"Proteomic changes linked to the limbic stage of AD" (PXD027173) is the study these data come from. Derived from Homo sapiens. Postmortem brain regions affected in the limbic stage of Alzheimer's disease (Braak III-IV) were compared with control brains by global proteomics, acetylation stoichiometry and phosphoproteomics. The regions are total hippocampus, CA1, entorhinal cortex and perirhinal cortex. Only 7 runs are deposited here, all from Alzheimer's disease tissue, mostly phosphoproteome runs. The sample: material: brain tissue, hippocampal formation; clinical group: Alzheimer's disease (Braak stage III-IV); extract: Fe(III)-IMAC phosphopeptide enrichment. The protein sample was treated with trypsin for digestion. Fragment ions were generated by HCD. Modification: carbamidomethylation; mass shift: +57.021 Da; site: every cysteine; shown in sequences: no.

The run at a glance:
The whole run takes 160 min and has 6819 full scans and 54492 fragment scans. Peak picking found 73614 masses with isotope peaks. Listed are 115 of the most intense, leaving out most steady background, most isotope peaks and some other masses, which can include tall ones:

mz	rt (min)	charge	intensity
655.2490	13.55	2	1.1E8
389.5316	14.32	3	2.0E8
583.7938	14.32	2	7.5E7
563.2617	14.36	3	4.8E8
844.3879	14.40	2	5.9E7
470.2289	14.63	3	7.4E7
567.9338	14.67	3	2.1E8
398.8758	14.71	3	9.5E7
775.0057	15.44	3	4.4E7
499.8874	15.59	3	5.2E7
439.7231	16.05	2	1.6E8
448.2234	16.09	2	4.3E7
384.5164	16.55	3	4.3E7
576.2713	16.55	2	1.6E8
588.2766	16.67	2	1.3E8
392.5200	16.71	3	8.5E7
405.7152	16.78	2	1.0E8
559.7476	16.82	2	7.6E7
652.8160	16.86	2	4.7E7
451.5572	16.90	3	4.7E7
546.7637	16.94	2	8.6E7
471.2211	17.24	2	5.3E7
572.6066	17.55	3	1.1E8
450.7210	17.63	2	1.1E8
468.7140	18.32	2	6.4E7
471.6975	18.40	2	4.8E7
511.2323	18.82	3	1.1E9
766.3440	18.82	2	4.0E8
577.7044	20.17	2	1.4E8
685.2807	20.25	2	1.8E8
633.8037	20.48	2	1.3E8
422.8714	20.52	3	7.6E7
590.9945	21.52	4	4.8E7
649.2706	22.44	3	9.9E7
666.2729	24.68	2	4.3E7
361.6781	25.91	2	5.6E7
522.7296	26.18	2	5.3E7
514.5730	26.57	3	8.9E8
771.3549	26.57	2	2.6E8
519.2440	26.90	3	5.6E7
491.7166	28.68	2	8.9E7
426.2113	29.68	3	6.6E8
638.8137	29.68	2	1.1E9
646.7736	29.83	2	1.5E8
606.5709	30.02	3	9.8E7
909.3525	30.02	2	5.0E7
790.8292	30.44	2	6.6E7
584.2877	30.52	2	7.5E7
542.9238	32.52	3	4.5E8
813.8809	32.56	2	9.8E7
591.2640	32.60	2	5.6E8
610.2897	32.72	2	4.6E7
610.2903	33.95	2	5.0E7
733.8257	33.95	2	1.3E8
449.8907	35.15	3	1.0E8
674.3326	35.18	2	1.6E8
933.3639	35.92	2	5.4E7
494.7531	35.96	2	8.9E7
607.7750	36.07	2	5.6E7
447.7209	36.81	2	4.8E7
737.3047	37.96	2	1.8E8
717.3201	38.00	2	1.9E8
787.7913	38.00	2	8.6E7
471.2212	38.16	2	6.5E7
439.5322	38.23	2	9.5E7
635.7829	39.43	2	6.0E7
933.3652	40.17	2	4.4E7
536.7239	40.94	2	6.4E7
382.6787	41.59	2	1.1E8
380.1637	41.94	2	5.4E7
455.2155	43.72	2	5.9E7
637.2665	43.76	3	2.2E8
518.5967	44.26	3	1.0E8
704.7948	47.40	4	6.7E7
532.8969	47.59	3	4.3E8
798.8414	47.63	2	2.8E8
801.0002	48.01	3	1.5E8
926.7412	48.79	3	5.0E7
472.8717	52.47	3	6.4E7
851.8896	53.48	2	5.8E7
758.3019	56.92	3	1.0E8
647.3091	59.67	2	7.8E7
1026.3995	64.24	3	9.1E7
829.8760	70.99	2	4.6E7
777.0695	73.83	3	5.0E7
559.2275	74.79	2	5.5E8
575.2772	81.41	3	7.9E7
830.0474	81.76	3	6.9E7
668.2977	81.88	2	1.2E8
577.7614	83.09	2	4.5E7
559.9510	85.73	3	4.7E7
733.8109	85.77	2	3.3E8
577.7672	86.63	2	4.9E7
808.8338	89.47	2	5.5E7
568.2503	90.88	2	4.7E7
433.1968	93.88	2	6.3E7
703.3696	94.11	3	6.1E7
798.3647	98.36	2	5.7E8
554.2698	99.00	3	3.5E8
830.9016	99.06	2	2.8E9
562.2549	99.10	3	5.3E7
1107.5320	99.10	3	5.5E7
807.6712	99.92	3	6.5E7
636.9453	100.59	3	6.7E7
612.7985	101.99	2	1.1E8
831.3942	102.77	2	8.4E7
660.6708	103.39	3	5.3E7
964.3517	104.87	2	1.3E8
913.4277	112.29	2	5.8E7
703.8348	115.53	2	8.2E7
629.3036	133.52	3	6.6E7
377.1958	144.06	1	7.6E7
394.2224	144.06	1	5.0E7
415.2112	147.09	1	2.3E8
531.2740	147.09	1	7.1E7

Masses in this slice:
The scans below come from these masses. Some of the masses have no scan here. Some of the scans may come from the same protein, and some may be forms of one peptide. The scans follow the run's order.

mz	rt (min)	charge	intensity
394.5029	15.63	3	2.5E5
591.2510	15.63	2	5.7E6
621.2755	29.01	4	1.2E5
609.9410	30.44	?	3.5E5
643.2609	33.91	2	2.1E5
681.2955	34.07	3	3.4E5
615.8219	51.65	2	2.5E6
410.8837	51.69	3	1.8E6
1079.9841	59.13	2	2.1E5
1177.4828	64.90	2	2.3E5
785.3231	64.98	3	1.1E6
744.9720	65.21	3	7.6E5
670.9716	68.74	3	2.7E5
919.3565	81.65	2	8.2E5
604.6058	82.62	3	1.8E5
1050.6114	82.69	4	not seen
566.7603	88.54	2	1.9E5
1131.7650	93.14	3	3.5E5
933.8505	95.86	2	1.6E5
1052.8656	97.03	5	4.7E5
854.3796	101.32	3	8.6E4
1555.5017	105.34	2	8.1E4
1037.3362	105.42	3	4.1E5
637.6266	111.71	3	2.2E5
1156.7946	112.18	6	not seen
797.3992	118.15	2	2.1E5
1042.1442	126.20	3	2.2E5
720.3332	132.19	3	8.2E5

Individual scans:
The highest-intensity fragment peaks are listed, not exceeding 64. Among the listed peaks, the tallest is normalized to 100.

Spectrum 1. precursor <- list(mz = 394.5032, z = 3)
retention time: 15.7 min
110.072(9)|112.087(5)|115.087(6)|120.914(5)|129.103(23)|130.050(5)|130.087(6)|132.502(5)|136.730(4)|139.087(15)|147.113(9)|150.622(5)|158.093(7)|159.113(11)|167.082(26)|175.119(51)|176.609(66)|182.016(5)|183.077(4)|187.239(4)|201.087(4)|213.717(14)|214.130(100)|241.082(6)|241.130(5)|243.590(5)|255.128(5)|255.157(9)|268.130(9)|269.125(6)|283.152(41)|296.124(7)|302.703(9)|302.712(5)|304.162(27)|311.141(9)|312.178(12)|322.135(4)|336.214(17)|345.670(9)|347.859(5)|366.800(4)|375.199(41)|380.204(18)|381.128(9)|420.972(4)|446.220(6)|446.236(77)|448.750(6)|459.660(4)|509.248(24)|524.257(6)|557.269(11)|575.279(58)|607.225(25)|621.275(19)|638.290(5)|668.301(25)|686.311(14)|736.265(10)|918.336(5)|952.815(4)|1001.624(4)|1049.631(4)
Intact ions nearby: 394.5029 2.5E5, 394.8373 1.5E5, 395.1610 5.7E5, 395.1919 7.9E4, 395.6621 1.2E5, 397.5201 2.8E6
Peak annotations: 175.12 y1 +R, 304.16 y2 +E, 375.20 y3 +A, 446.24 y4 +A, 575.28 y5 +E, 214.13 b2 +RG, 381.13 b3 +S[Phospho], 607.23 b5 +PE, 736.27 b6 +E, 158.09 y1-NH3, 557.27 y5-H2O, 686.31 y6-H2O, 283.15 b3-H3PO4, 380.20 b4-H3PO4, 509.25 b5-H3PO4, 255.13 b5-H3PO4(2+), 638.29 b6-H3PO4, 183.08 EA-H2O internal, 201.09 EA internal, 112.09 immonium R-NH3
Top candidate: RGS[Phospho]PEEAAER (firm)
From: Voltage-dependent N-type calcium channel subunit alpha-1B (CACNA1B, Q00975)

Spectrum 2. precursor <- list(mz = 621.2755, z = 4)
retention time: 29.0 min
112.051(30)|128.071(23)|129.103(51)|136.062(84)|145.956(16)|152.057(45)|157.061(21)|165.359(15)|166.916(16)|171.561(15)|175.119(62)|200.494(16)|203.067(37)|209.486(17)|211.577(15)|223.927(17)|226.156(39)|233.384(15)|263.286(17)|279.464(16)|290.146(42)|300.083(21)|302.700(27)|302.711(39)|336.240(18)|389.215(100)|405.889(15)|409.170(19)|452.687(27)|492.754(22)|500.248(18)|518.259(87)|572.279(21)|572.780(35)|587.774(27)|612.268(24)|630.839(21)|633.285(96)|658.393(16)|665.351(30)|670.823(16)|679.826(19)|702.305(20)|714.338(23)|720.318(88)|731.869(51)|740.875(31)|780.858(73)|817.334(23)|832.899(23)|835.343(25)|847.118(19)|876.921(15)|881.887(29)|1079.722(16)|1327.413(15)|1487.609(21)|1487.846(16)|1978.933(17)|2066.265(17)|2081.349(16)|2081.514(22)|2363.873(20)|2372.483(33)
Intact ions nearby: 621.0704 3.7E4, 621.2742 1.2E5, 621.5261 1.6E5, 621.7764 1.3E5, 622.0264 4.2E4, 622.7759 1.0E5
Peak annotations: 175.12 y1 +R, 290.15 y2 +D, 389.22 y3 +V, 518.26 y4 +E, 633.29 y5 +D, 720.32 y6 +S, 835.34 y7 +D, 226.16 b2 +KP, 679.83 b12(2+), 780.86 b14(2+) +SD, 881.89 b16(2+) +SD, 500.25 y4-H2O, 702.31 y6-H2O, 817.33 y7-H2O, 409.17 y7-H2O(2+), 452.69 y8-H2O(2+), 336.24 b3-H2O, 630.84 b12-H3PO4(2+), 670.82 b12-H2O(2+), 714.34 b13-H2O(2+), 731.87 b14-H3PO4(2+), 832.90 b16-H3PO4(2+), 203.07 SD internal
Top candidate: KPKPERPPS[Phospho]SSSSDSDSDEVDR (speculative); alternatively KPKPERPPSS[Phospho]SSSDSDSDEVDR (speculative); alternatively KPKPERPPSSS[Phospho]SSDSDSDEVDR (speculative); alternatively KPKPERPPSSSS[Phospho]SDSDSDEVDR (speculative)
From: Hepatoma-derived growth factor-related protein 2 (HDGFL2, Q7Z4V5)

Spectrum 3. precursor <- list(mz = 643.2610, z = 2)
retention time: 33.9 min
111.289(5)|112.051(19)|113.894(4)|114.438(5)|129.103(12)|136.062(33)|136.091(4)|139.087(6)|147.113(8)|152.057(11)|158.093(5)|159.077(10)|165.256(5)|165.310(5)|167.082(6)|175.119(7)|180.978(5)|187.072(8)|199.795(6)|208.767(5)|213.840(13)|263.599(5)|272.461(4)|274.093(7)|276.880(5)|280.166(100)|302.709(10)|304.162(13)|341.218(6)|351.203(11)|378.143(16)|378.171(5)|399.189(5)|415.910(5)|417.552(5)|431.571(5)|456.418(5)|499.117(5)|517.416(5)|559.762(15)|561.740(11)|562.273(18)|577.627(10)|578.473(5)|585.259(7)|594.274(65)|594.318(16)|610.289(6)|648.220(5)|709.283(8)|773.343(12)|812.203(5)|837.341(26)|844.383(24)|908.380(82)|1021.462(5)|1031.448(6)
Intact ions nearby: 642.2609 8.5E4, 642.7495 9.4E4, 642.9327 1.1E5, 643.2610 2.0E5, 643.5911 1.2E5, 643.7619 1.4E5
Peak annotations: 175.12 y1 +R, 304.16 y2 +E, 709.28 y5 +M[Oxidation]EE, 837.34 y6 +Q, 908.38 y7 +A, 1021.46 y8 +L, 559.76 y9(2+) +P, 378.14 b3 +S[Phospho]PL, 158.09 y1-NH3, 773.34 y6-CH4SO, 844.38 y7-CH4SO, 167.08 b2-H3PO4, 280.17 b3-H3PO4, 351.20 b4-H3PO4, 594.27 prec-H3PO4(2+)
Top candidate: S[Phospho]PLAQM[Oxidation]EEER (firm)
From: Septin-7 (SEPTIN7, Q16181)

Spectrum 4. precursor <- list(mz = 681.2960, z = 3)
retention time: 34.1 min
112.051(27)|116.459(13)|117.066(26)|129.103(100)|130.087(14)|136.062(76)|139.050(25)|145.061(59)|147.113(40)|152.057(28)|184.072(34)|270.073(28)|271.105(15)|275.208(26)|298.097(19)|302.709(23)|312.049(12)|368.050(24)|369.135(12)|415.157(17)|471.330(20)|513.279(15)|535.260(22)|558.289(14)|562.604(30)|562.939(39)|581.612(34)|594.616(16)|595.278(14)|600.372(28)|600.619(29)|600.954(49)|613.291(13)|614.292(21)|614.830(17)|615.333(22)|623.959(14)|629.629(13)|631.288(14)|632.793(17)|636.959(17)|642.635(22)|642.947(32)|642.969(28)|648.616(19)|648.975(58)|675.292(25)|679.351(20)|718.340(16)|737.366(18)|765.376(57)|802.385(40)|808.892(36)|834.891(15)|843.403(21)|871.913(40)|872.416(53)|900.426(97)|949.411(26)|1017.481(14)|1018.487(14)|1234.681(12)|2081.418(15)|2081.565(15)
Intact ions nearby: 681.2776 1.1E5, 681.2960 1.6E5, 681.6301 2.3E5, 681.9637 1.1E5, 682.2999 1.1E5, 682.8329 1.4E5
Peak annotations: 147.11 y1 +K, 275.21 y2 +K, 471.33 y4 +PV, 600.37 y5 +E, 558.29 y9(2+), 614.83 y10(2+) +L, 679.35 y11(2+) +E, 765.38 y13(2+) +GD, 808.89 y14(2+) +S, 949.41 y17(2+) +GGS[Phospho], 145.06 b2 +GS, 129.10 y1-H2O, 130.09 y1-NH3, 843.40 y15-H3PO4(2+), 871.91 y16-H3PO4(2+), 900.43 y17-H3PO4(2+), 184.07 b3-H2O, 415.16 b6-H3PO4, 117.07 a2, 675.29 prec-H2O(3+), 615.33 y10(2+) 13C, 872.42 y16-H3PO4(2+) 13C
Top candidate: GSGGS[Phospho]SGDELREDDEPVKK (good)
From: Hepatoma-derived growth factor-related protein 2 (HDGFL2, Q7Z4V5)

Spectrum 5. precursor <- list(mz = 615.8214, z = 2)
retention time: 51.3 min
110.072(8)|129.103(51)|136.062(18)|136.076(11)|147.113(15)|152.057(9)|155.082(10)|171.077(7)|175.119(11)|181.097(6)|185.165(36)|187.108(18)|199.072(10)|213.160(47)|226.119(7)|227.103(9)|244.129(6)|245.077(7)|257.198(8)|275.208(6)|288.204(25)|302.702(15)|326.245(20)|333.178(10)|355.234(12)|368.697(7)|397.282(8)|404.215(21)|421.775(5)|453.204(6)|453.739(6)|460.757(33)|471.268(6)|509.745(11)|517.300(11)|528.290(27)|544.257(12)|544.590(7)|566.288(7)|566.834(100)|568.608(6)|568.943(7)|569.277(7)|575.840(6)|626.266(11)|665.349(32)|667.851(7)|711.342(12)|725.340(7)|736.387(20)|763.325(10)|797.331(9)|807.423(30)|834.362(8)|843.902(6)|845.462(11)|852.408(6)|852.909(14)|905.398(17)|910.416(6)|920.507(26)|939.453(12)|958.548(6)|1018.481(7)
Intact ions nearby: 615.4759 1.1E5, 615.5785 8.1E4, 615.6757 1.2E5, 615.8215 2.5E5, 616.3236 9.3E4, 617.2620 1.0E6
Peak annotations: 175.12 y1 +R, 288.20 y2 +L, 626.27 y5 +GNS[Phospho], 763.33 y6 +H, 834.36 y7 +A, 905.40 y8 +A, 453.20 y8(2+), 1018.48 y9 +I, 509.75 y9(2+), 566.29 y10(2+) +L, 213.16 b2 +VL, 326.25 b3 +I, 397.28 b4 +A, 471.27 y4-H3PO4, 528.29 y5-H3PO4, 665.35 y6-H3PO4, 333.18 y6-H3PO4(2+), 736.39 y7-H3PO4, 368.70 y7-H3PO4(2+), 807.42 y8-H3PO4, 404.22 y8-H3PO4(2+), 920.51 y9-H3PO4, 460.76 y9-H3PO4(2+), 517.30 y10-H3PO4(2+), 845.46 b9-H3PO4, 958.55 b10-H3PO4, 185.17 a2, 566.83 prec-H3PO4(2+), 110.07 immonium H
Top candidate: VLIAAHGNS[Phospho]LR (firm)
From: Phosphoglycerate mutase 1 (PGAM1, P18669) (or a close relative)

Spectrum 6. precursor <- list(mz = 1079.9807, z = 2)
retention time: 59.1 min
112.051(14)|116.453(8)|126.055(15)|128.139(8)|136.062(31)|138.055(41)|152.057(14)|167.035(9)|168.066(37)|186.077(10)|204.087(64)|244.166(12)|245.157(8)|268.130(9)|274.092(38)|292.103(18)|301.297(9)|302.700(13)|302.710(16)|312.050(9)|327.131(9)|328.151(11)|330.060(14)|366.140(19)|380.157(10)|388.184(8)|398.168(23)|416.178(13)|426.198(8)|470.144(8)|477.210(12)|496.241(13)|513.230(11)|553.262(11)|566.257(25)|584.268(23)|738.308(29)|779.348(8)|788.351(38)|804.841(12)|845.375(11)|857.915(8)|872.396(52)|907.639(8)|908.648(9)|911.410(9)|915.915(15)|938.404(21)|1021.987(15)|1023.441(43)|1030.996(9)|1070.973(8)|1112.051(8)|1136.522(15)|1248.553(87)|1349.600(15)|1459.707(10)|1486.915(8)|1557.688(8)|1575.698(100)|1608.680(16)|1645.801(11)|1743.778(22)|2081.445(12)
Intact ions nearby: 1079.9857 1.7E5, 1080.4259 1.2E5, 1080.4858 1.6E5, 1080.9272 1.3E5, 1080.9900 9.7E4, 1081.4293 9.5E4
Peak annotations: 244.17 y2 +PK, 738.31 y6, 1023.44 y9 +PTS, 1248.55 y11 +PQ, 1349.60 y12 +T, 1575.70 y14 +PE, 788.35 y14(2+), 1743.78 y16 +PA, 872.40 y16(2+), 915.92 y17(2+) +S, 416.18 b5, 513.23 b6 +P, 584.27 b7 +A, 911.41 b10 +PET, 1136.52 b12 +PQ, 1557.69 y14-H2O, 779.35 y14-H2O(2+), 1645.80 y16-H3PO4, 398.17 b5-H2O, 566.26 b7-H2O, 388.18 a5, 1031.00 prec-H3PO4(2+), 1070.97 prec-H2O(2+), 328.15 PET internal, 496.24 PAPET internal, 553.26 PETPQ internal
Top candidate: EGAASPAPETPQPTSPETS[Phospho]PK (fair); alternatively EGAASPAPETPQPTSPET[Phospho]SPK (speculative)
From: Coiled-coil domain-containing protein 9 (CCDC9, Q9Y3X0)

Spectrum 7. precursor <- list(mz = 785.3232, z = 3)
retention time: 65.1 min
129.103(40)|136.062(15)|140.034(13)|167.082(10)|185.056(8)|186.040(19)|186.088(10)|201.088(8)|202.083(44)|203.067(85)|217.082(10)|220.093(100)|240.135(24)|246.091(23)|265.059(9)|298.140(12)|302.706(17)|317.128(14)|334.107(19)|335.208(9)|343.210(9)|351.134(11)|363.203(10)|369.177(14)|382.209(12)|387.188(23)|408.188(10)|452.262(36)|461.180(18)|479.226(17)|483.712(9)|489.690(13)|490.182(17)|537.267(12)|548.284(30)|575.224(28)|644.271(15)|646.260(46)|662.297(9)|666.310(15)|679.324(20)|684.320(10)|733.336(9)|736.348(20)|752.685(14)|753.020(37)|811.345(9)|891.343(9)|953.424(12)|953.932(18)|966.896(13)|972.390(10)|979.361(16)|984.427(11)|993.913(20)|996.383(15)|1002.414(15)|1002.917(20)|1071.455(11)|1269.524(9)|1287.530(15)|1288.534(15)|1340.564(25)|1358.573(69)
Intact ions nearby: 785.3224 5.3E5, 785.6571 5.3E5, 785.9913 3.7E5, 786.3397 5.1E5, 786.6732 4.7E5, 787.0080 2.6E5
Peak annotations: 220.09 y2 +NS, 351.13 y3 +M, 996.38 y9, 387.19 b3 +EKE, 684.32 b6 +PAE, 984.43 b9 +GNE, 1071.46 b10 +S, 1287.53 b12 +SE, 644.27 b12(2+), 1358.57 b13 +A, 966.90 b18(2+), 1002.41 b19(2+) +A, 202.08 y2-H2O, 203.07 y2-NH3, 334.11 y3-NH3, 979.36 y9-NH3, 240.14 b2-H2O, 369.18 b3-H2O, 537.27 b5-H2O, 666.31 b6-H2O, 483.71 b9-H2O(2+), 1269.52 b12-H2O, 1340.56 b13-H2O, 811.35 b16-H3PO4(2+), 953.42 b19-H3PO4(2+), 186.09 NA internal, 201.09 AE internal, 217.08 ES internal, 246.09 MN internal, 265.06 PS[Phospho] internal, 298.14 EPA internal, 317.13 NAM internal, 382.21 PVNA internal, 461.18 PS[Phospho]PV internal, 575.22 PS[Phospho]PVN internal, 646.26 PS[Phospho]PVNA internal, 953.93 b19-H3PO4(2+) 13C, 1002.92 b19(2+) 13C, 1288.53 b12 13C
Top candidate: EKEPAEGNESSEAPS[Phospho]PVNAMNS (good)
From: Neuronal cell adhesion molecule (NRCAM, Q92823)

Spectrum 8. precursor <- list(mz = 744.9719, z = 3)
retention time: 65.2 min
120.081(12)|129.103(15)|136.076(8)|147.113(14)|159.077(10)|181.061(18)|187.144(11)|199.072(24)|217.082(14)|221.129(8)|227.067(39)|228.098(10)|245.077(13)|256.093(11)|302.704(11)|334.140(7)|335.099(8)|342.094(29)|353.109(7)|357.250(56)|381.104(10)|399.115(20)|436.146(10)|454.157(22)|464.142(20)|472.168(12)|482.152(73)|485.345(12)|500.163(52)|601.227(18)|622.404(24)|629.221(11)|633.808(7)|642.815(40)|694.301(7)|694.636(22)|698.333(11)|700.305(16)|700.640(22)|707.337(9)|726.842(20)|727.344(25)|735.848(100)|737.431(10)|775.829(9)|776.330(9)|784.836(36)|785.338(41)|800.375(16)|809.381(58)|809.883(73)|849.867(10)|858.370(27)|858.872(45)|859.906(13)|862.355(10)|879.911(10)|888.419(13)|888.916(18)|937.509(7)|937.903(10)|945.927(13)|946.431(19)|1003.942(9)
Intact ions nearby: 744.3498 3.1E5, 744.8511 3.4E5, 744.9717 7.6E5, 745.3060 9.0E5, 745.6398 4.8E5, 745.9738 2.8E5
Peak annotations: 147.11 y1 +K, 357.25 y3 +PL, 485.35 y4 +K, 622.40 y5 +H, 737.43 y6 +D, 937.51 y8 +AE, 784.84 y13(2+), 858.37 y14(2+) +F, 245.08 b2 +ED, 129.10 y1-H2O, 642.82 y11-H3PO4(2+), 707.34 y12-H3PO4(2+), 735.85 y13-H3PO4(2+), 775.83 y13-H2O(2+), 809.38 y14-H3PO4(2+), 859.91 y15-H3PO4(2+), 888.42 y16-H3PO4(2+), 945.93 y17-H3PO4(2+), 227.07 b2-H2O, 342.09 b3-H2O, 399.12 b4-H2O, 500.16 b5-H2O, 217.08 a2, 159.08 GT internal, 334.14 FGE internal, 120.08 immonium F, 136.08 immonium Y, 776.33 y13-H2O(2+) 13C, 785.34 y13(2+) 13C, 809.88 y14-H3PO4(2+) 13C, 858.87 y14(2+) 13C, 888.92 y16-H3PO4(2+) 13C, 946.43 y17-H3PO4(2+) 13C
Top candidate: EDDGTFGEYS[Phospho]DAEDHKPLK (firm)
From: Neuronal cell adhesion molecule (NRCAM, Q92823)

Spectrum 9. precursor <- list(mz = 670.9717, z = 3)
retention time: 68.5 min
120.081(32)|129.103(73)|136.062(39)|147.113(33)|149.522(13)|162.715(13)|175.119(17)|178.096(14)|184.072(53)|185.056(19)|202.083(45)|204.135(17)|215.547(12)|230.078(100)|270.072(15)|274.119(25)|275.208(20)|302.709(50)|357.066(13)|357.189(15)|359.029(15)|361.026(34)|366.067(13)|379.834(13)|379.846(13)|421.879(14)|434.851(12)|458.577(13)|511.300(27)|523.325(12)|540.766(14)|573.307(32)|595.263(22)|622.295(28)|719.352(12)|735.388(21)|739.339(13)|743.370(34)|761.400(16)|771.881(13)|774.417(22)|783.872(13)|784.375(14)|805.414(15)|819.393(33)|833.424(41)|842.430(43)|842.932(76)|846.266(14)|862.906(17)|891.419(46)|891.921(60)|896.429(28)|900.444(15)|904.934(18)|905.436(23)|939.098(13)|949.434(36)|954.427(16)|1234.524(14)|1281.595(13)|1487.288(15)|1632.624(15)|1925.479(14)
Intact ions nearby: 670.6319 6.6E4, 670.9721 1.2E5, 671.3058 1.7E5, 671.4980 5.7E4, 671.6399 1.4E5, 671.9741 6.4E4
Peak annotations: 147.11 y1 +K, 275.21 y2 +K, 743.37 y6, 1281.60 y10, 719.35 y11(2+) +R, 783.87 y12(2+) +E, 819.39 y13(2+) +A, 862.91 y14(2+) +S, 891.42 y15(2+) +G, 230.08 b2 +ND, 129.10 y1-H2O, 842.43 y15-H3PO4(2+), 270.07 b3-NH3, 202.08 a2, 357.19 AER internal, 120.08 immonium F, 784.38 y12(2+) 13C, 842.93 y15-H3PO4(2+) 13C, 891.92 y15(2+) 13C
Top candidate: NDGSAERPYFMS[Phospho]STLKK (tentative); alternatively NDGSAERPYFMSS[Phospho]TLKK (speculative); alternatively NDGSAERPYFMSST[Phospho]LKK (speculative)
From: Choline transporter-like protein 2 (SLC44A2, Q8IWA5)

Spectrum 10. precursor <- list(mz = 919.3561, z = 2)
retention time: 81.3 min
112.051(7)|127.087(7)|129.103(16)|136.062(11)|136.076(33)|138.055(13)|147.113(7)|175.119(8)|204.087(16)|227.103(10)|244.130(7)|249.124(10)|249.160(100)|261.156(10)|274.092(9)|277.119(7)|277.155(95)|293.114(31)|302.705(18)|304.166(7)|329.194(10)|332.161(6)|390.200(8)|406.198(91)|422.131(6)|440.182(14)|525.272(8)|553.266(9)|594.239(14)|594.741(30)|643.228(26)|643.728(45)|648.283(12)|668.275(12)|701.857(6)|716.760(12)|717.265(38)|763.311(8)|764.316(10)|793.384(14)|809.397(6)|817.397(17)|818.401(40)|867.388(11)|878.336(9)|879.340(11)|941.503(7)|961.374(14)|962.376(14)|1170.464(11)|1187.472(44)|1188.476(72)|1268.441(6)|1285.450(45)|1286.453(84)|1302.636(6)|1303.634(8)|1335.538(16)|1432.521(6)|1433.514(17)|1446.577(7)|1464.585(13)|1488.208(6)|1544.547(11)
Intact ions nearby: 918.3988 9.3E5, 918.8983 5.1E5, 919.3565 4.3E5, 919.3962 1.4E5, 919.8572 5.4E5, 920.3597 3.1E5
Peak annotations: 147.11 y1 +K, 261.16 y2 +N, 390.20 y3 +E, 648.28 y5 +EE, 763.31 y6 +D, 878.34 y7 +D, 1285.45 y10 +PET[Phospho], 643.23 y10(2+), 1432.52 y11 +F, 716.76 y11(2+), 277.16 b2 +IY, 406.20 b3 +E, 553.27 b4 +F, 129.10 y1-H2O, 244.13 y2-NH3, 961.37 y8-H3PO4, 1187.47 y10-H3PO4, 594.24 y10-H3PO4(2+), 1544.55 y12-NH3, 249.16 a2, 525.27 a4, 227.10 PE internal, 249.12 EF-CO internal, 277.12 EF internal, 293.11 YE internal, 440.18 YEF internal, 136.08 immonium Y, 962.38 y8-H3PO4 13C
Top candidate: IYEFPET[Phospho]DDEEENK (firm)
From: Septin-7 (SEPTIN7, Q16181)

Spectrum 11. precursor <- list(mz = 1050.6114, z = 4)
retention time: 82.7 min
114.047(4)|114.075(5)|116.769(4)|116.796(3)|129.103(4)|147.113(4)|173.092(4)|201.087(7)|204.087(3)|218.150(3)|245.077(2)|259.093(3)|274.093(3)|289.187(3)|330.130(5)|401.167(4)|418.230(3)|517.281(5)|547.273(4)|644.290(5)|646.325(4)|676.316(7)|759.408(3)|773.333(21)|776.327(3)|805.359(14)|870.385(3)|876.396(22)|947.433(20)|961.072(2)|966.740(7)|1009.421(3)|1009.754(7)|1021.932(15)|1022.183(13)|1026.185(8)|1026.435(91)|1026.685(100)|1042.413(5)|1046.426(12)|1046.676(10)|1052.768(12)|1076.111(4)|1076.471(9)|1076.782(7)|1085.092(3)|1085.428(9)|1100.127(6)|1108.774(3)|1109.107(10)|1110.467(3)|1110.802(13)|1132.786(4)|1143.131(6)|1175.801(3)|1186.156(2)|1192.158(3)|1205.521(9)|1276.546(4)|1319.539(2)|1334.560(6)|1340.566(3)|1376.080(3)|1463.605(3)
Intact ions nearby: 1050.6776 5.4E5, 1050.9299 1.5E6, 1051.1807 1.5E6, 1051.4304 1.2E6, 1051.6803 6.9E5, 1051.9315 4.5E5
Peak annotations: 147.11 y1 +K, 517.28 y5, 646.33 y6 +E, 759.41 y7 +I, 129.10 y1-H2O
Top candidate: KEDSDEEEDDDS[Phospho]EEDEEDDEDEDEDEDEIEPAAMK (speculative); alternatively KEDS[Phospho]DEEEDDDSEEDEEDDEDEDEDEDEIEPAAMK (speculative)
From: Nucleolin (NCL, P19338), if the peptide is right

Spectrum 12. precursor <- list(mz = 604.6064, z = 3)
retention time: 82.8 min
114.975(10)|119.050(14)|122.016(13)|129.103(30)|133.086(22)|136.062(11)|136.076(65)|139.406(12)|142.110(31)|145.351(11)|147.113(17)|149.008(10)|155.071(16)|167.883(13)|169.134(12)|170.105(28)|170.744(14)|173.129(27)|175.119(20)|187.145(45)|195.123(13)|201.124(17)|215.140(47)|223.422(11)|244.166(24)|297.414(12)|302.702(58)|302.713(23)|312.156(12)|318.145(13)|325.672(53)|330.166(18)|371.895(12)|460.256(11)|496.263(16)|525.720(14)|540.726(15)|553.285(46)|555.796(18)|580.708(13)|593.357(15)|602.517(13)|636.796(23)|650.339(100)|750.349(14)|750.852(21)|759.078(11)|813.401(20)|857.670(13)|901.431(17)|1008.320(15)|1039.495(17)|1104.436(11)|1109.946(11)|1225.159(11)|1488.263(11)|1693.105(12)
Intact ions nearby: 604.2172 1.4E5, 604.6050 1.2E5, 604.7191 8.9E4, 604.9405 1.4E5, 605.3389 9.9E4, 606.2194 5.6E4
Peak annotations: 175.12 y1 +R, 496.26 y4 +PSH, 553.29 y5 +G, 650.34 y6 +P, 325.67 y6(2+), 813.40 y7 +Y, 1039.50 y9 +PE, 215.14 b2 +LT, 330.17 b3 +D, 750.35 y13-H3PO4(2+), 312.16 b3-H2O, 901.43 b8-H3PO4, 187.15 a2, 318.15 YPG internal, 136.08 immonium Y, 750.85 y13-H3PO4(2+) 13C
Top candidate: LTDLYS[Phospho]PEYPGPSHR (firm)
From: Septin-7 (SEPTIN7, Q16181)

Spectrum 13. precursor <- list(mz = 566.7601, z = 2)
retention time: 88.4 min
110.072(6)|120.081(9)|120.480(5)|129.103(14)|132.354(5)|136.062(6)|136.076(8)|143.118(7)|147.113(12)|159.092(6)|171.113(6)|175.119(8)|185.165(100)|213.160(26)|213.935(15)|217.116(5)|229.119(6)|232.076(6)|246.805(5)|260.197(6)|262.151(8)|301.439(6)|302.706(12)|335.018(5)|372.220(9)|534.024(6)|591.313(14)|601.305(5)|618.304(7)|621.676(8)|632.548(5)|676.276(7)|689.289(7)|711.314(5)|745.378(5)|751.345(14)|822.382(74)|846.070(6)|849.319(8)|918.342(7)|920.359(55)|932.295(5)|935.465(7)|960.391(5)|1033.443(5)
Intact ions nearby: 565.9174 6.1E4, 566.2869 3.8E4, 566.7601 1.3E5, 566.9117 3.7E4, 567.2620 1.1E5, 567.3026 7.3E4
Peak annotations: 147.11 y1 +K, 260.20 y2 +L, 689.29 y5 +FDS[Phospho], 849.32 y6 +C, 920.36 y7 +A, 1033.44 y8 +I, 213.16 b2 +VI, 129.10 y1-H2O, 591.31 y5-H3PO4, 751.35 y6-H3PO4, 822.38 y7-H3PO4, 935.47 y8-H3PO4, 185.17 a2, 232.08 AC internal, 120.08 immonium F
Top candidate: VIACFDS[Phospho]LK (firm)
From: Muscleblind-like protein 1 (MBNL1, Q9NR56) (or a close relative)

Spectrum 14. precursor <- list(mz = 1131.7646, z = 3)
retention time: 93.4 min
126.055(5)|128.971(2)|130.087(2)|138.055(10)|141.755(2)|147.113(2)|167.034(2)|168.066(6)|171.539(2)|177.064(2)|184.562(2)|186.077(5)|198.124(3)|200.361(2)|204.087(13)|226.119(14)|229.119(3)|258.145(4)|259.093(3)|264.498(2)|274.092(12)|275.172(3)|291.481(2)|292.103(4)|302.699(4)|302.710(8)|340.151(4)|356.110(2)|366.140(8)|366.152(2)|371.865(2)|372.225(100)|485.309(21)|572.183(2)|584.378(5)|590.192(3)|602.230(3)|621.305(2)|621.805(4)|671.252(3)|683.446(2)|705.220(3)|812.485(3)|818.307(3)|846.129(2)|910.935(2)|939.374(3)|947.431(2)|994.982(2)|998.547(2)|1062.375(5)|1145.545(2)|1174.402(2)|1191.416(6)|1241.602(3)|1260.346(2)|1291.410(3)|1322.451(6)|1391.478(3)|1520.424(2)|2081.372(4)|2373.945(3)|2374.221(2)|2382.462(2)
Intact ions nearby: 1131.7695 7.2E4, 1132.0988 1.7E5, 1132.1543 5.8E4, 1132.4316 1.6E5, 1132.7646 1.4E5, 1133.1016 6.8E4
Peak annotations: 147.11 y1 +K, 275.17 y2 +Q, 372.23 y3 +P, 485.31 y4 +I, 584.38 y5 +V, 683.45 y6 +V, 812.49 y7 +E, 998.55 y9 +GE, 229.12 b2 +EV, 602.23 b5 +EED, 818.31 b7 +SE, 1062.38 b9 +DE, 1191.42 b10 +E, 1322.45 b11 +M, 130.09 y1-NH3, 258.15 y2-NH3, 340.15 b3-H2O, 671.25 b6-H2O, 1391.48 b12-H2O, 198.12 PQ-CO internal, 226.12 PQ internal, 259.09 EE internal
Top candidate: EVEEDSEDEEMSEDEEDDS[Phospho]SGEEVVIPQK (tentative); alternatively EVEEDSEDEEMSEDEEDDSS[Phospho]GEEVVIPQK (tentative); alternatively EVEEDSEDEEMS[Phospho]EDEEDDSSGEEVVIPQK (speculative)
From: Nucleolin (NCL, P19338)

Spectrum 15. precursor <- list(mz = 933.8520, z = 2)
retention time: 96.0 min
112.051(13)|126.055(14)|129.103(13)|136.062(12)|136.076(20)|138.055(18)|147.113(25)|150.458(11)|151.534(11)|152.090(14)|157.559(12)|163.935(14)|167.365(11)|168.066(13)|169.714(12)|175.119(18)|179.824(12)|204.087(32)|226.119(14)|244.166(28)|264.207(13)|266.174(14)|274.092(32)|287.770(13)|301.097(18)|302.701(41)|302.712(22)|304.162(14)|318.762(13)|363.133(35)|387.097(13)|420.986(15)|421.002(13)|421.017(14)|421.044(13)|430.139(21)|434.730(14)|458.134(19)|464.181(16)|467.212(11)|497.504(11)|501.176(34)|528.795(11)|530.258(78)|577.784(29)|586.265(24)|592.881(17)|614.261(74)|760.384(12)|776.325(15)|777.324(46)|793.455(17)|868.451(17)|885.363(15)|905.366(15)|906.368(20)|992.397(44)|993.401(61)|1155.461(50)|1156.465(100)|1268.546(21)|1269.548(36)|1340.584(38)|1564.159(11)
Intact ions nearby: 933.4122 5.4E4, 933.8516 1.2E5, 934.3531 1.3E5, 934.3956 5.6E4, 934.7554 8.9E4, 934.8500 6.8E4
Peak annotations: 175.12 y1 +R, 304.16 y2 +E, 530.26 y4 +PE, 776.33 y6 +MD, 905.37 y7 +E, 992.40 y8 +S, 1155.46 y9 +Y, 1268.55 y10 +L, 301.10 b3-H3PO4, 430.14 b4-H3PO4, 501.18 b5-H3PO4, 614.26 b6-H3PO4, 777.32 b7-H3PO4, 993.40 b9-H3PO4, 136.08 immonium Y
Top candidate: AS[Phospho]CEALYSEMDPEER (firm)
From: Voltage-dependent N-type calcium channel subunit alpha-1B (CACNA1B, Q00975)

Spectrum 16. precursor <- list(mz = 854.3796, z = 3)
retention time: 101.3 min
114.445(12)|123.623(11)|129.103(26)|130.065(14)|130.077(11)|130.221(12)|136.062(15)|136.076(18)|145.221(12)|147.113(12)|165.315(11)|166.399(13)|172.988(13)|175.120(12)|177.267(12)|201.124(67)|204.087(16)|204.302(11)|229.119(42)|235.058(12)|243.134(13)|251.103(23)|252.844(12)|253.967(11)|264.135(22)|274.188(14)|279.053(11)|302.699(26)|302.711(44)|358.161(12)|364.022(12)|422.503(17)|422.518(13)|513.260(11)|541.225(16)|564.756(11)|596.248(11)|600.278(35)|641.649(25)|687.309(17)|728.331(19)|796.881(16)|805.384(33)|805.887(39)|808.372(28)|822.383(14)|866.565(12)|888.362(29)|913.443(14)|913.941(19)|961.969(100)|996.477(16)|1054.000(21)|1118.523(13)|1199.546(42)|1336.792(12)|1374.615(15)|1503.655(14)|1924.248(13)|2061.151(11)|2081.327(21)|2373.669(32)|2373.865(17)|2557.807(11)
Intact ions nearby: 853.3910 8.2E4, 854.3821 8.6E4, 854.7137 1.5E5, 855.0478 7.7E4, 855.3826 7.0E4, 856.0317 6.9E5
Peak annotations: 175.12 y1 +R, 728.33 y6, 888.36 y7 +C, 1199.55 y10 +PTL, 600.28 y10(2+), 687.31 y12(2+) +SS, 808.37 y14(2+) +IE, 913.44 y16(2+) +PL, 961.97 y17(2+) +P, 229.12 b2 +DL, 358.16 b3 +E, 996.48 y18-H3PO4(2+), 541.23 b5-H3PO4, 201.12 a2, 913.94 y16(2+) 13C
Top candidate: DLENS[Phospho]PPLIESSPTLCSEEHAR (firm)
From: PH domain leucine-rich repeat-containing protein phosphatase 2 (PHLPP2, Q6ZVD8)

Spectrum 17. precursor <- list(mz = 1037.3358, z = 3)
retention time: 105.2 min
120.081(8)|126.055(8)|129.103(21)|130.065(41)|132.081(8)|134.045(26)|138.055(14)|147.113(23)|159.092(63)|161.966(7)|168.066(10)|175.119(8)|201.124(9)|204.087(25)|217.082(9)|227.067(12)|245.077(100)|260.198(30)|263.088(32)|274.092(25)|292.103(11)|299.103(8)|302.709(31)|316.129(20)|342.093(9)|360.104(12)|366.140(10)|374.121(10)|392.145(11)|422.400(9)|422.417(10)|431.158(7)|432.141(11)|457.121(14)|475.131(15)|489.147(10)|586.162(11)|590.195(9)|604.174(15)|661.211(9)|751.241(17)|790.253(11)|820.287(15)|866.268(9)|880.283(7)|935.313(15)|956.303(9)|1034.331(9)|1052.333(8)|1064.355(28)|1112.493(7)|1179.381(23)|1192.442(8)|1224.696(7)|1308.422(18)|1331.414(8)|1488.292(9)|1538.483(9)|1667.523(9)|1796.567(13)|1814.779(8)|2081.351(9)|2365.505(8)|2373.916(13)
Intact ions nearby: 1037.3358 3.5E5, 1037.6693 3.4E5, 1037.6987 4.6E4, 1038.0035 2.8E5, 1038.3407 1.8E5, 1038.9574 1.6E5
Peak annotations: 134.05 y1 +D, 263.09 y2 +E, 1052.33 y8, 820.29 b7, 935.31 b8 +D, 1064.36 b9 +E, 1179.38 b10 +D, 590.20 b10(2+), 1308.42 b11 +E, 1538.48 b13 +DD, 1667.52 b14 +E, 1796.57 b15 +E, 956.30 b16(2+) +D, 1331.41 b22(2+), 245.08 y2-H2O, 431.16 y3-H2O, 790.25 y6-H2O, 1034.33 y8-H2O, 316.13 EW internal, 342.09 DED-H2O internal, 360.10 DED internal, 374.12 EDE internal, 392.15 EDF internal, 475.13 DEDD internal, 489.15 DEDE internal, 120.08 immonium F, 159.09 immonium W
Top candidate: AIHSS[Phospho]DEDEDEDDEEDFEDDDEWED (tentative); alternatively AIHS[Phospho]SDEDEDEDDEEDFEDDDEWED (tentative)
From: Actin nucleation-promoting factor WASL (WASL, O00401)

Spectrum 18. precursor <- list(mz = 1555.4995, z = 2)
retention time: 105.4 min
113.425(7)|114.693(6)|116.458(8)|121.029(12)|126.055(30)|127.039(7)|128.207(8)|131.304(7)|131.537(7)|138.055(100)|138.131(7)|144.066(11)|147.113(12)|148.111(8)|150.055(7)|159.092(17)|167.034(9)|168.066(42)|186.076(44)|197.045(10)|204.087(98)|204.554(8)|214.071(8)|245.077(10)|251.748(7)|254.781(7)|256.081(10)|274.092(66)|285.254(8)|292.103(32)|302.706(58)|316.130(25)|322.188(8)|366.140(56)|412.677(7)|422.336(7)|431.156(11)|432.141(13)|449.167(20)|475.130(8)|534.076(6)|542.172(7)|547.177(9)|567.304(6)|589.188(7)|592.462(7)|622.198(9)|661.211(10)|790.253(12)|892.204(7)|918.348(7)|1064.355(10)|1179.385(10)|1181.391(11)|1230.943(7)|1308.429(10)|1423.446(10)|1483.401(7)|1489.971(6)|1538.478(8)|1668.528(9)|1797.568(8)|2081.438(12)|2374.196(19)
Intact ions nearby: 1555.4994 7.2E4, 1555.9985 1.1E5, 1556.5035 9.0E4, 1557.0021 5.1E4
Peak annotations: 449.17 y3 +WED, 322.19 b3 +AIH, 1064.36 b9, 1179.39 b10 +D, 1308.43 b11 +E, 1423.45 b12 +D, 1538.48 b13 +D, 245.08 y2-H2O, 431.16 y3-H2O, 790.25 y6-H2O, 1181.39 y9-H2O, 159.09 immonium W
Top candidate: AIHSS[Phospho]DEDEDEDDEEDFEDDDEWED (tentative); alternatively AIHS[Phospho]SDEDEDEDDEEDFEDDDEWED (tentative)
From: Actin nucleation-promoting factor WASL (WASL, O00401)

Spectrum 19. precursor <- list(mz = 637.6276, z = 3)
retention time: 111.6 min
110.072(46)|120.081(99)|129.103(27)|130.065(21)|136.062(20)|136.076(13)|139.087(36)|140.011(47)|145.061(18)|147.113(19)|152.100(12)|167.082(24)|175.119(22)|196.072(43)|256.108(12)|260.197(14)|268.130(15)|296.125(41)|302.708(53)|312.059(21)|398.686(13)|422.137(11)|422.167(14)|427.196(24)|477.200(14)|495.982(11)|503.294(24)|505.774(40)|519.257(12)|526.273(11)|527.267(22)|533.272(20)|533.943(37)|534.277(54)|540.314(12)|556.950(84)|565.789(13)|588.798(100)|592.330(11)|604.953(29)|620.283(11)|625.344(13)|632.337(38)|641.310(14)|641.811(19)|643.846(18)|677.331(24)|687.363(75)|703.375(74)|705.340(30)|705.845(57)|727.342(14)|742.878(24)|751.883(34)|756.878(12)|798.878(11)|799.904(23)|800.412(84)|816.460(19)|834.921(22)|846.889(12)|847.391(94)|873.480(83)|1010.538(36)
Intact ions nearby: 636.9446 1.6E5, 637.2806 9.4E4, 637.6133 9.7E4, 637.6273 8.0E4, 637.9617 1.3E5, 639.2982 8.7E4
Peak annotations: 175.12 y1 +R, 503.29 y4 +SQL, 632.34 y5 +E, 703.38 y6 +A, 816.46 y7 +I, 873.48 y8 +G, 1010.54 y9 +H, 505.77 y9(2+), 643.85 y11(2+) +YI, 687.36 y12(2+) +S, 751.88 y13(2+) +E, 800.41 y14(2+) +P, 533.94 y14(3+), 145.06 b2 +GS, 312.06 b3 +S[Phospho], 742.88 y13-H2O(2+), 834.92 y15-H3PO4(2+), 477.20 PESY internal, 727.34 PESYIH internal, 110.07 immonium H, 136.08 immonium Y, 534.28 y14(3+) 13C
Top candidate: GSS[Phospho]PESYIHGIAESQLR (firm)
From: Dedicator of cytokinesis protein 11 (DOCK11, Q5JSL3)

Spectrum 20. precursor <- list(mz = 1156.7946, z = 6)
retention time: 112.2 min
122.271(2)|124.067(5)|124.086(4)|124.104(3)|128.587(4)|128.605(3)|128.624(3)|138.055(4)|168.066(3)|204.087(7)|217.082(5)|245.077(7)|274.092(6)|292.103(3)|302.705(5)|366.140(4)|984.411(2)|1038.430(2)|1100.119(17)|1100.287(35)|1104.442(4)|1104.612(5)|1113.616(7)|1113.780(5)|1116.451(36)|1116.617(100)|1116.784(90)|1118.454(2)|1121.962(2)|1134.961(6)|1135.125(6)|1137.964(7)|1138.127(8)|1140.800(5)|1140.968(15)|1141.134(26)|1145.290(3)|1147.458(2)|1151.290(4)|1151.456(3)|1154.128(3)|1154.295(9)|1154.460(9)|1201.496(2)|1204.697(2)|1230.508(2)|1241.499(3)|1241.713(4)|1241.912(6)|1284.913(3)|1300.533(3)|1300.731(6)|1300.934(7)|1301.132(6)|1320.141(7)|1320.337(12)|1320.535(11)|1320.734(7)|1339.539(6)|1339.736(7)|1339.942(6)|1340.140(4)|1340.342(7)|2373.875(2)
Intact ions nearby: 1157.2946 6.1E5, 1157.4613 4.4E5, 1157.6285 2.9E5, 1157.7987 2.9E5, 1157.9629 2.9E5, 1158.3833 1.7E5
Peak annotations: nothing assigned
Top candidate: not identified

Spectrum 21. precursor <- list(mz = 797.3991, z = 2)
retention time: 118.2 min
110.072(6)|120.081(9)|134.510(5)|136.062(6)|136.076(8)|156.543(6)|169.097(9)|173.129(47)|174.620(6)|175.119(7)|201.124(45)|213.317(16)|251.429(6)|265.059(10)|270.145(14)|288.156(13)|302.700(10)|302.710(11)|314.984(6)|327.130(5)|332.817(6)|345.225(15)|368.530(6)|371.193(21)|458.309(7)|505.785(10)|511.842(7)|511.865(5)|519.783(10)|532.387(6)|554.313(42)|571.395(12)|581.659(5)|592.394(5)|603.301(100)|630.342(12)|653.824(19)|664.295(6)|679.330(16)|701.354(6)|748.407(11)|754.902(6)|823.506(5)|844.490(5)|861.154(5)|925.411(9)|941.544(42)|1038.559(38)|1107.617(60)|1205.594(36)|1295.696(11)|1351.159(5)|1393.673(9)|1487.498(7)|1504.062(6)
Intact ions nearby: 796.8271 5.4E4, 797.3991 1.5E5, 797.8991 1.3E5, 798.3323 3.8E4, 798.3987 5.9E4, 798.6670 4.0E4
Peak annotations: 175.12 y1 +R, 345.23 y3 +GL, 458.31 y4 +L, 571.40 y5 +L, 844.49 y8 +SAD, 941.54 y9 +P, 1205.59 y11 +PS[Phospho], 603.30 y11(2+), 653.82 y12(2+) +T, 1393.67 y13 +S, 201.12 b2 +TV, 288.16 b3 +S, 505.79 y10-H3PO4(2+), 1107.62 y11-H3PO4, 554.31 y11-H3PO4(2+), 1295.70 y13-H3PO4, 270.15 b3-H2O, 371.19 b4-H2O, 173.13 a2, 748.41 prec-H3PO4(2+), 265.06 PS[Phospho] internal
Top candidate: TVSTPS[Phospho]PSADLLGLR (firm)
From: AP-2 complex subunit alpha-1 (AP2A1, O95782)

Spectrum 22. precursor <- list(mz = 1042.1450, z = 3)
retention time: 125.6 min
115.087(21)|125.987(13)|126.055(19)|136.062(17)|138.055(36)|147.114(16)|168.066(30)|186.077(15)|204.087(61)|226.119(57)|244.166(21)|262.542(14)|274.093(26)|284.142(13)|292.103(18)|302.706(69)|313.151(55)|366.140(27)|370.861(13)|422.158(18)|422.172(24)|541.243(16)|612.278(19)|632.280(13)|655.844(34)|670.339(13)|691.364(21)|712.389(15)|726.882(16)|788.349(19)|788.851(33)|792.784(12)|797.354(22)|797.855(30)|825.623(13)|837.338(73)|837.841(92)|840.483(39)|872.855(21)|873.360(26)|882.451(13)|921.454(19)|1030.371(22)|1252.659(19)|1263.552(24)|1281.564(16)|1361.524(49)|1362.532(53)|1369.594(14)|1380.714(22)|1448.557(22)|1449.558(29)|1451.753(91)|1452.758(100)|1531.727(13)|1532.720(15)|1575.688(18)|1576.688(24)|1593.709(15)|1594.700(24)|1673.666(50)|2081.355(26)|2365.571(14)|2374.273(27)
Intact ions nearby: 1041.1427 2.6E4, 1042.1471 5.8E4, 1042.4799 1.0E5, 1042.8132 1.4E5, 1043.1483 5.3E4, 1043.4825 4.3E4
Peak annotations: 147.11 y1 +K, 244.17 y2 +P, 1030.37 y10, 1361.52 y13 +PSF, 1448.56 y14 +S, 1673.67 y16 +PQ, 837.34 y16(2+), 872.86 y17(2+) +A, 840.48 b8, 1252.66 b11 +PWE, 1380.71 b13 +GA, 1451.75 b14 +A, 882.45 b17(2+) +PQS, 788.35 y8-H3PO4, 1263.55 y13-H3PO4, 632.28 y13-H3PO4(2+), 1575.69 y16-H3PO4, 313.15 PQS internal, 541.24 PWEGA internal, 612.28 PWEGAA internal, 837.84 y16(2+) 13C, 873.36 y17(2+) 13C, 1362.53 y13 13C, 1449.56 y14 13C, 1452.76 b14 13C, 1576.69 y16-H3PO4 13C
Top candidate: KPSLVSDLPWEGAAPQSPSFSGSEDSGS[Phospho]PK (speculative); alternatively KPSLVSDLPWEGAAPQSPSFSGSEDS[Phospho]GSPK (speculative); alternatively KPSLVSDLPWEGAAPQSPSFS[Phospho]GSEDSGSPK (speculative); alternatively KPSLVSDLPWEGAAPQSPSFSGS[Phospho]EDSGSPK (speculative)
From: Beta-2-syntrophin (SNTB2, Q13425)

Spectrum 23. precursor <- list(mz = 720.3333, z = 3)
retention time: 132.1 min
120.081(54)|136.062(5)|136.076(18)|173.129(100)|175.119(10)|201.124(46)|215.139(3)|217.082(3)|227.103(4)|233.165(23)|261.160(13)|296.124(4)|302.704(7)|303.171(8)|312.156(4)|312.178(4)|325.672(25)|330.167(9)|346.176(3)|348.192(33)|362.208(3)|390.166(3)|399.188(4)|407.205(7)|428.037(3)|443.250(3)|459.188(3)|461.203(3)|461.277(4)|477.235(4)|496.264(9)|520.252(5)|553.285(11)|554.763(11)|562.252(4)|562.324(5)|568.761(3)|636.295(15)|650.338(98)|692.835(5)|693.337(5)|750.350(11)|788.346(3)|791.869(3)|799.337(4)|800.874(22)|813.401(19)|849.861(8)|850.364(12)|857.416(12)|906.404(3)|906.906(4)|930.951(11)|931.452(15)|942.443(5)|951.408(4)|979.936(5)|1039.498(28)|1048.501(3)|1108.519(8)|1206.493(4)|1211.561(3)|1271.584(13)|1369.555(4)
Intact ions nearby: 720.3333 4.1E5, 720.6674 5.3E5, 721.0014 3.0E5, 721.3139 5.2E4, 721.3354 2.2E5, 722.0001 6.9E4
Relative to scan 12, this peptide measures about 347.18 Da heavier. The peaks in common include that scan's y1, y4, y5, y6, y6(2+), y7 and y9. Moved by the same mass: scan 12's b2 to 562.32 (b5 here).
Peak annotations: 175.12 y1 +R, 312.18 y2 +H, 496.26 y4 +PS, 553.29 y5 +G, 650.34 y6 +P, 325.67 y6(2+), 813.40 y7 +Y, 407.21 y7(2+), 942.44 y8 +E, 1039.50 y9 +P, 520.25 y9(2+), 1206.49 y10 +S[Phospho], 1369.56 y11 +Y, 799.34 y13(2+) +DL, 849.86 y14(2+) +T, 906.40 y15(2+) +L, 979.94 y16(2+) +F, 201.12 b2 +SL, 348.19 b3 +F, 461.28 b4 +L, 562.32 b5 +T, 1108.52 y10-H3PO4, 554.76 y10-H3PO4(2+), 1271.58 y11-H3PO4, 636.30 y11-H3PO4(2+), 692.84 y12-H3PO4(2+), 750.35 y13-H3PO4(2+), 800.87 y14-H3PO4(2+), 857.42 y15-H3PO4(2+), 930.95 y16-H3PO4(2+), 173.13 a2, 215.14 LT internal, 217.08 TD internal, 227.10 PE internal, 233.17 LF-CO internal, 261.16 LF internal, 312.16 LTD-H2O internal, 330.17 LTD internal, 362.21 FLT internal, 390.17 PEY internal, 443.25 LTDL internal, 477.24 FLTD internal, 120.08 immonium F, 136.08 immonium Y, 693.34 y12-H3PO4(2+) 13C, 850.36 y14(2+) 13C, 906.91 y15(2+) 13C, 931.45 y16-H3PO4(2+) 13C
Top candidate: SLFLTDLYS[Phospho]PEYPGPSHR (firm)
From: Septin-7 (SEPTIN7, Q16181)

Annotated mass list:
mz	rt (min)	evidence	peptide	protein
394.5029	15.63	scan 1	RGS[Phospho]PEEAAER	CACNA1B
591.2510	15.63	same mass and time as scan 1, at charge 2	RGS[Phospho]PEEAAER	CACNA1B
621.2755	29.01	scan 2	KPKPERPPS[Phospho]SSSSDSDSDEVDR (site uncertain)	HDGFL2
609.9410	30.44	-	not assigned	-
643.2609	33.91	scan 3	S[Phospho]PLAQM[Oxidation]EEER	SEPTIN7
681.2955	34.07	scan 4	GSGGS[Phospho]SGDELREDDEPVKK	HDGFL2
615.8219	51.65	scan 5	VLIAAHGNS[Phospho]LR	PGAM1 (or a close relative)
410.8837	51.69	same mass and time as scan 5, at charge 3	VLIAAHGNS[Phospho]LR	PGAM1 (or a close relative)
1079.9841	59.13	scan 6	EGAASPAPETPQPTSPETS[Phospho]PK (site uncertain)	CCDC9
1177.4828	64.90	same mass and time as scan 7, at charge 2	EKEPAEGNESSEAPS[Phospho]PVNAMNS	NRCAM
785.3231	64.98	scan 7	EKEPAEGNESSEAPS[Phospho]PVNAMNS	NRCAM
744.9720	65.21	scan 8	EDDGTFGEYS[Phospho]DAEDHKPLK	NRCAM
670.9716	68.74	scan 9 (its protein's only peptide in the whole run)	NDGSAERPYFMS[Phospho]STLKK (site uncertain)	SLC44A2 (rests on one peptide)
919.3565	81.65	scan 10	IYEFPET[Phospho]DDEEENK	SEPTIN7
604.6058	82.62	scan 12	LTDLYS[Phospho]PEYPGPSHR	SEPTIN7
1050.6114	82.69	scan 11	KEDSDEEEDDDS[Phospho]EEDEEDDEDEDEDEDEIEPAAMK (only a guess)	NCL, if the peptide is right
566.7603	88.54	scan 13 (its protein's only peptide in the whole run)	VIACFDS[Phospho]LK	MBNL1 (or a close relative) (rests on one peptide)
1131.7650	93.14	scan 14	EVEEDSEDEEMSEDEEDDS[Phospho]SGEEVVIPQK (site uncertain)	NCL
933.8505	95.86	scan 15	AS[Phospho]CEALYSEMDPEER	CACNA1B
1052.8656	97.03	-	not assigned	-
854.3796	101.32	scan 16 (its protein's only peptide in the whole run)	DLENS[Phospho]PPLIESSPTLCSEEHAR	PHLPP2 (rests on one peptide)
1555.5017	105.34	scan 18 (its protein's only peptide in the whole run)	AIHSS[Phospho]DEDEDEDDEEDFEDDDEWED (site uncertain)	WASL (rests on one peptide)
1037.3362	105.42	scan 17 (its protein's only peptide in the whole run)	AIHSS[Phospho]DEDEDEDDEEDFEDDDEWED (site uncertain)	WASL (rests on one peptide)
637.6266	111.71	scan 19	GSS[Phospho]PESYIHGIAESQLR	DOCK11
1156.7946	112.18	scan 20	not assigned	-
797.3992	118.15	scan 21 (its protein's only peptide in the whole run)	TVSTPS[Phospho]PSADLLGLR	AP2A1 (rests on one peptide)
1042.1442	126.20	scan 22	KPSLVSDLPWEGAAPQSPSFSGSEDSGS[Phospho]PK (site uncertain)	SNTB2
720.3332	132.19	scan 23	SLFLTDLYS[Phospho]PEYPGPSHR	SEPTIN7

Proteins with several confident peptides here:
- Scans 1 and 15: 2 peptides of Voltage-dependent N-type calcium channel subunit alpha-1B (CACNA1B, Q00975). These scans cover residues 782-796 and 921-930 of its 2339 residues.
- Scans 2 and 4: 2 peptides of Hepatoma-derived growth factor-related protein 2 (HDGFL2, Q7Z4V5). These scans cover residues 291-312 and 365-383 of its 671 residues.
- Scans 3, 10, 12 and 23: 4 peptides of Septin-7 (SEPTIN7, Q16181). These scans cover residues 69-86, 222-235 and 334-343 of its 437 residues.
- Scans 7 and 8: 2 peptides of Neuronal cell adhesion molecule (NRCAM, Q92823). These scans cover residues 1217-1235 and 1281-1302 of its 1304 residues.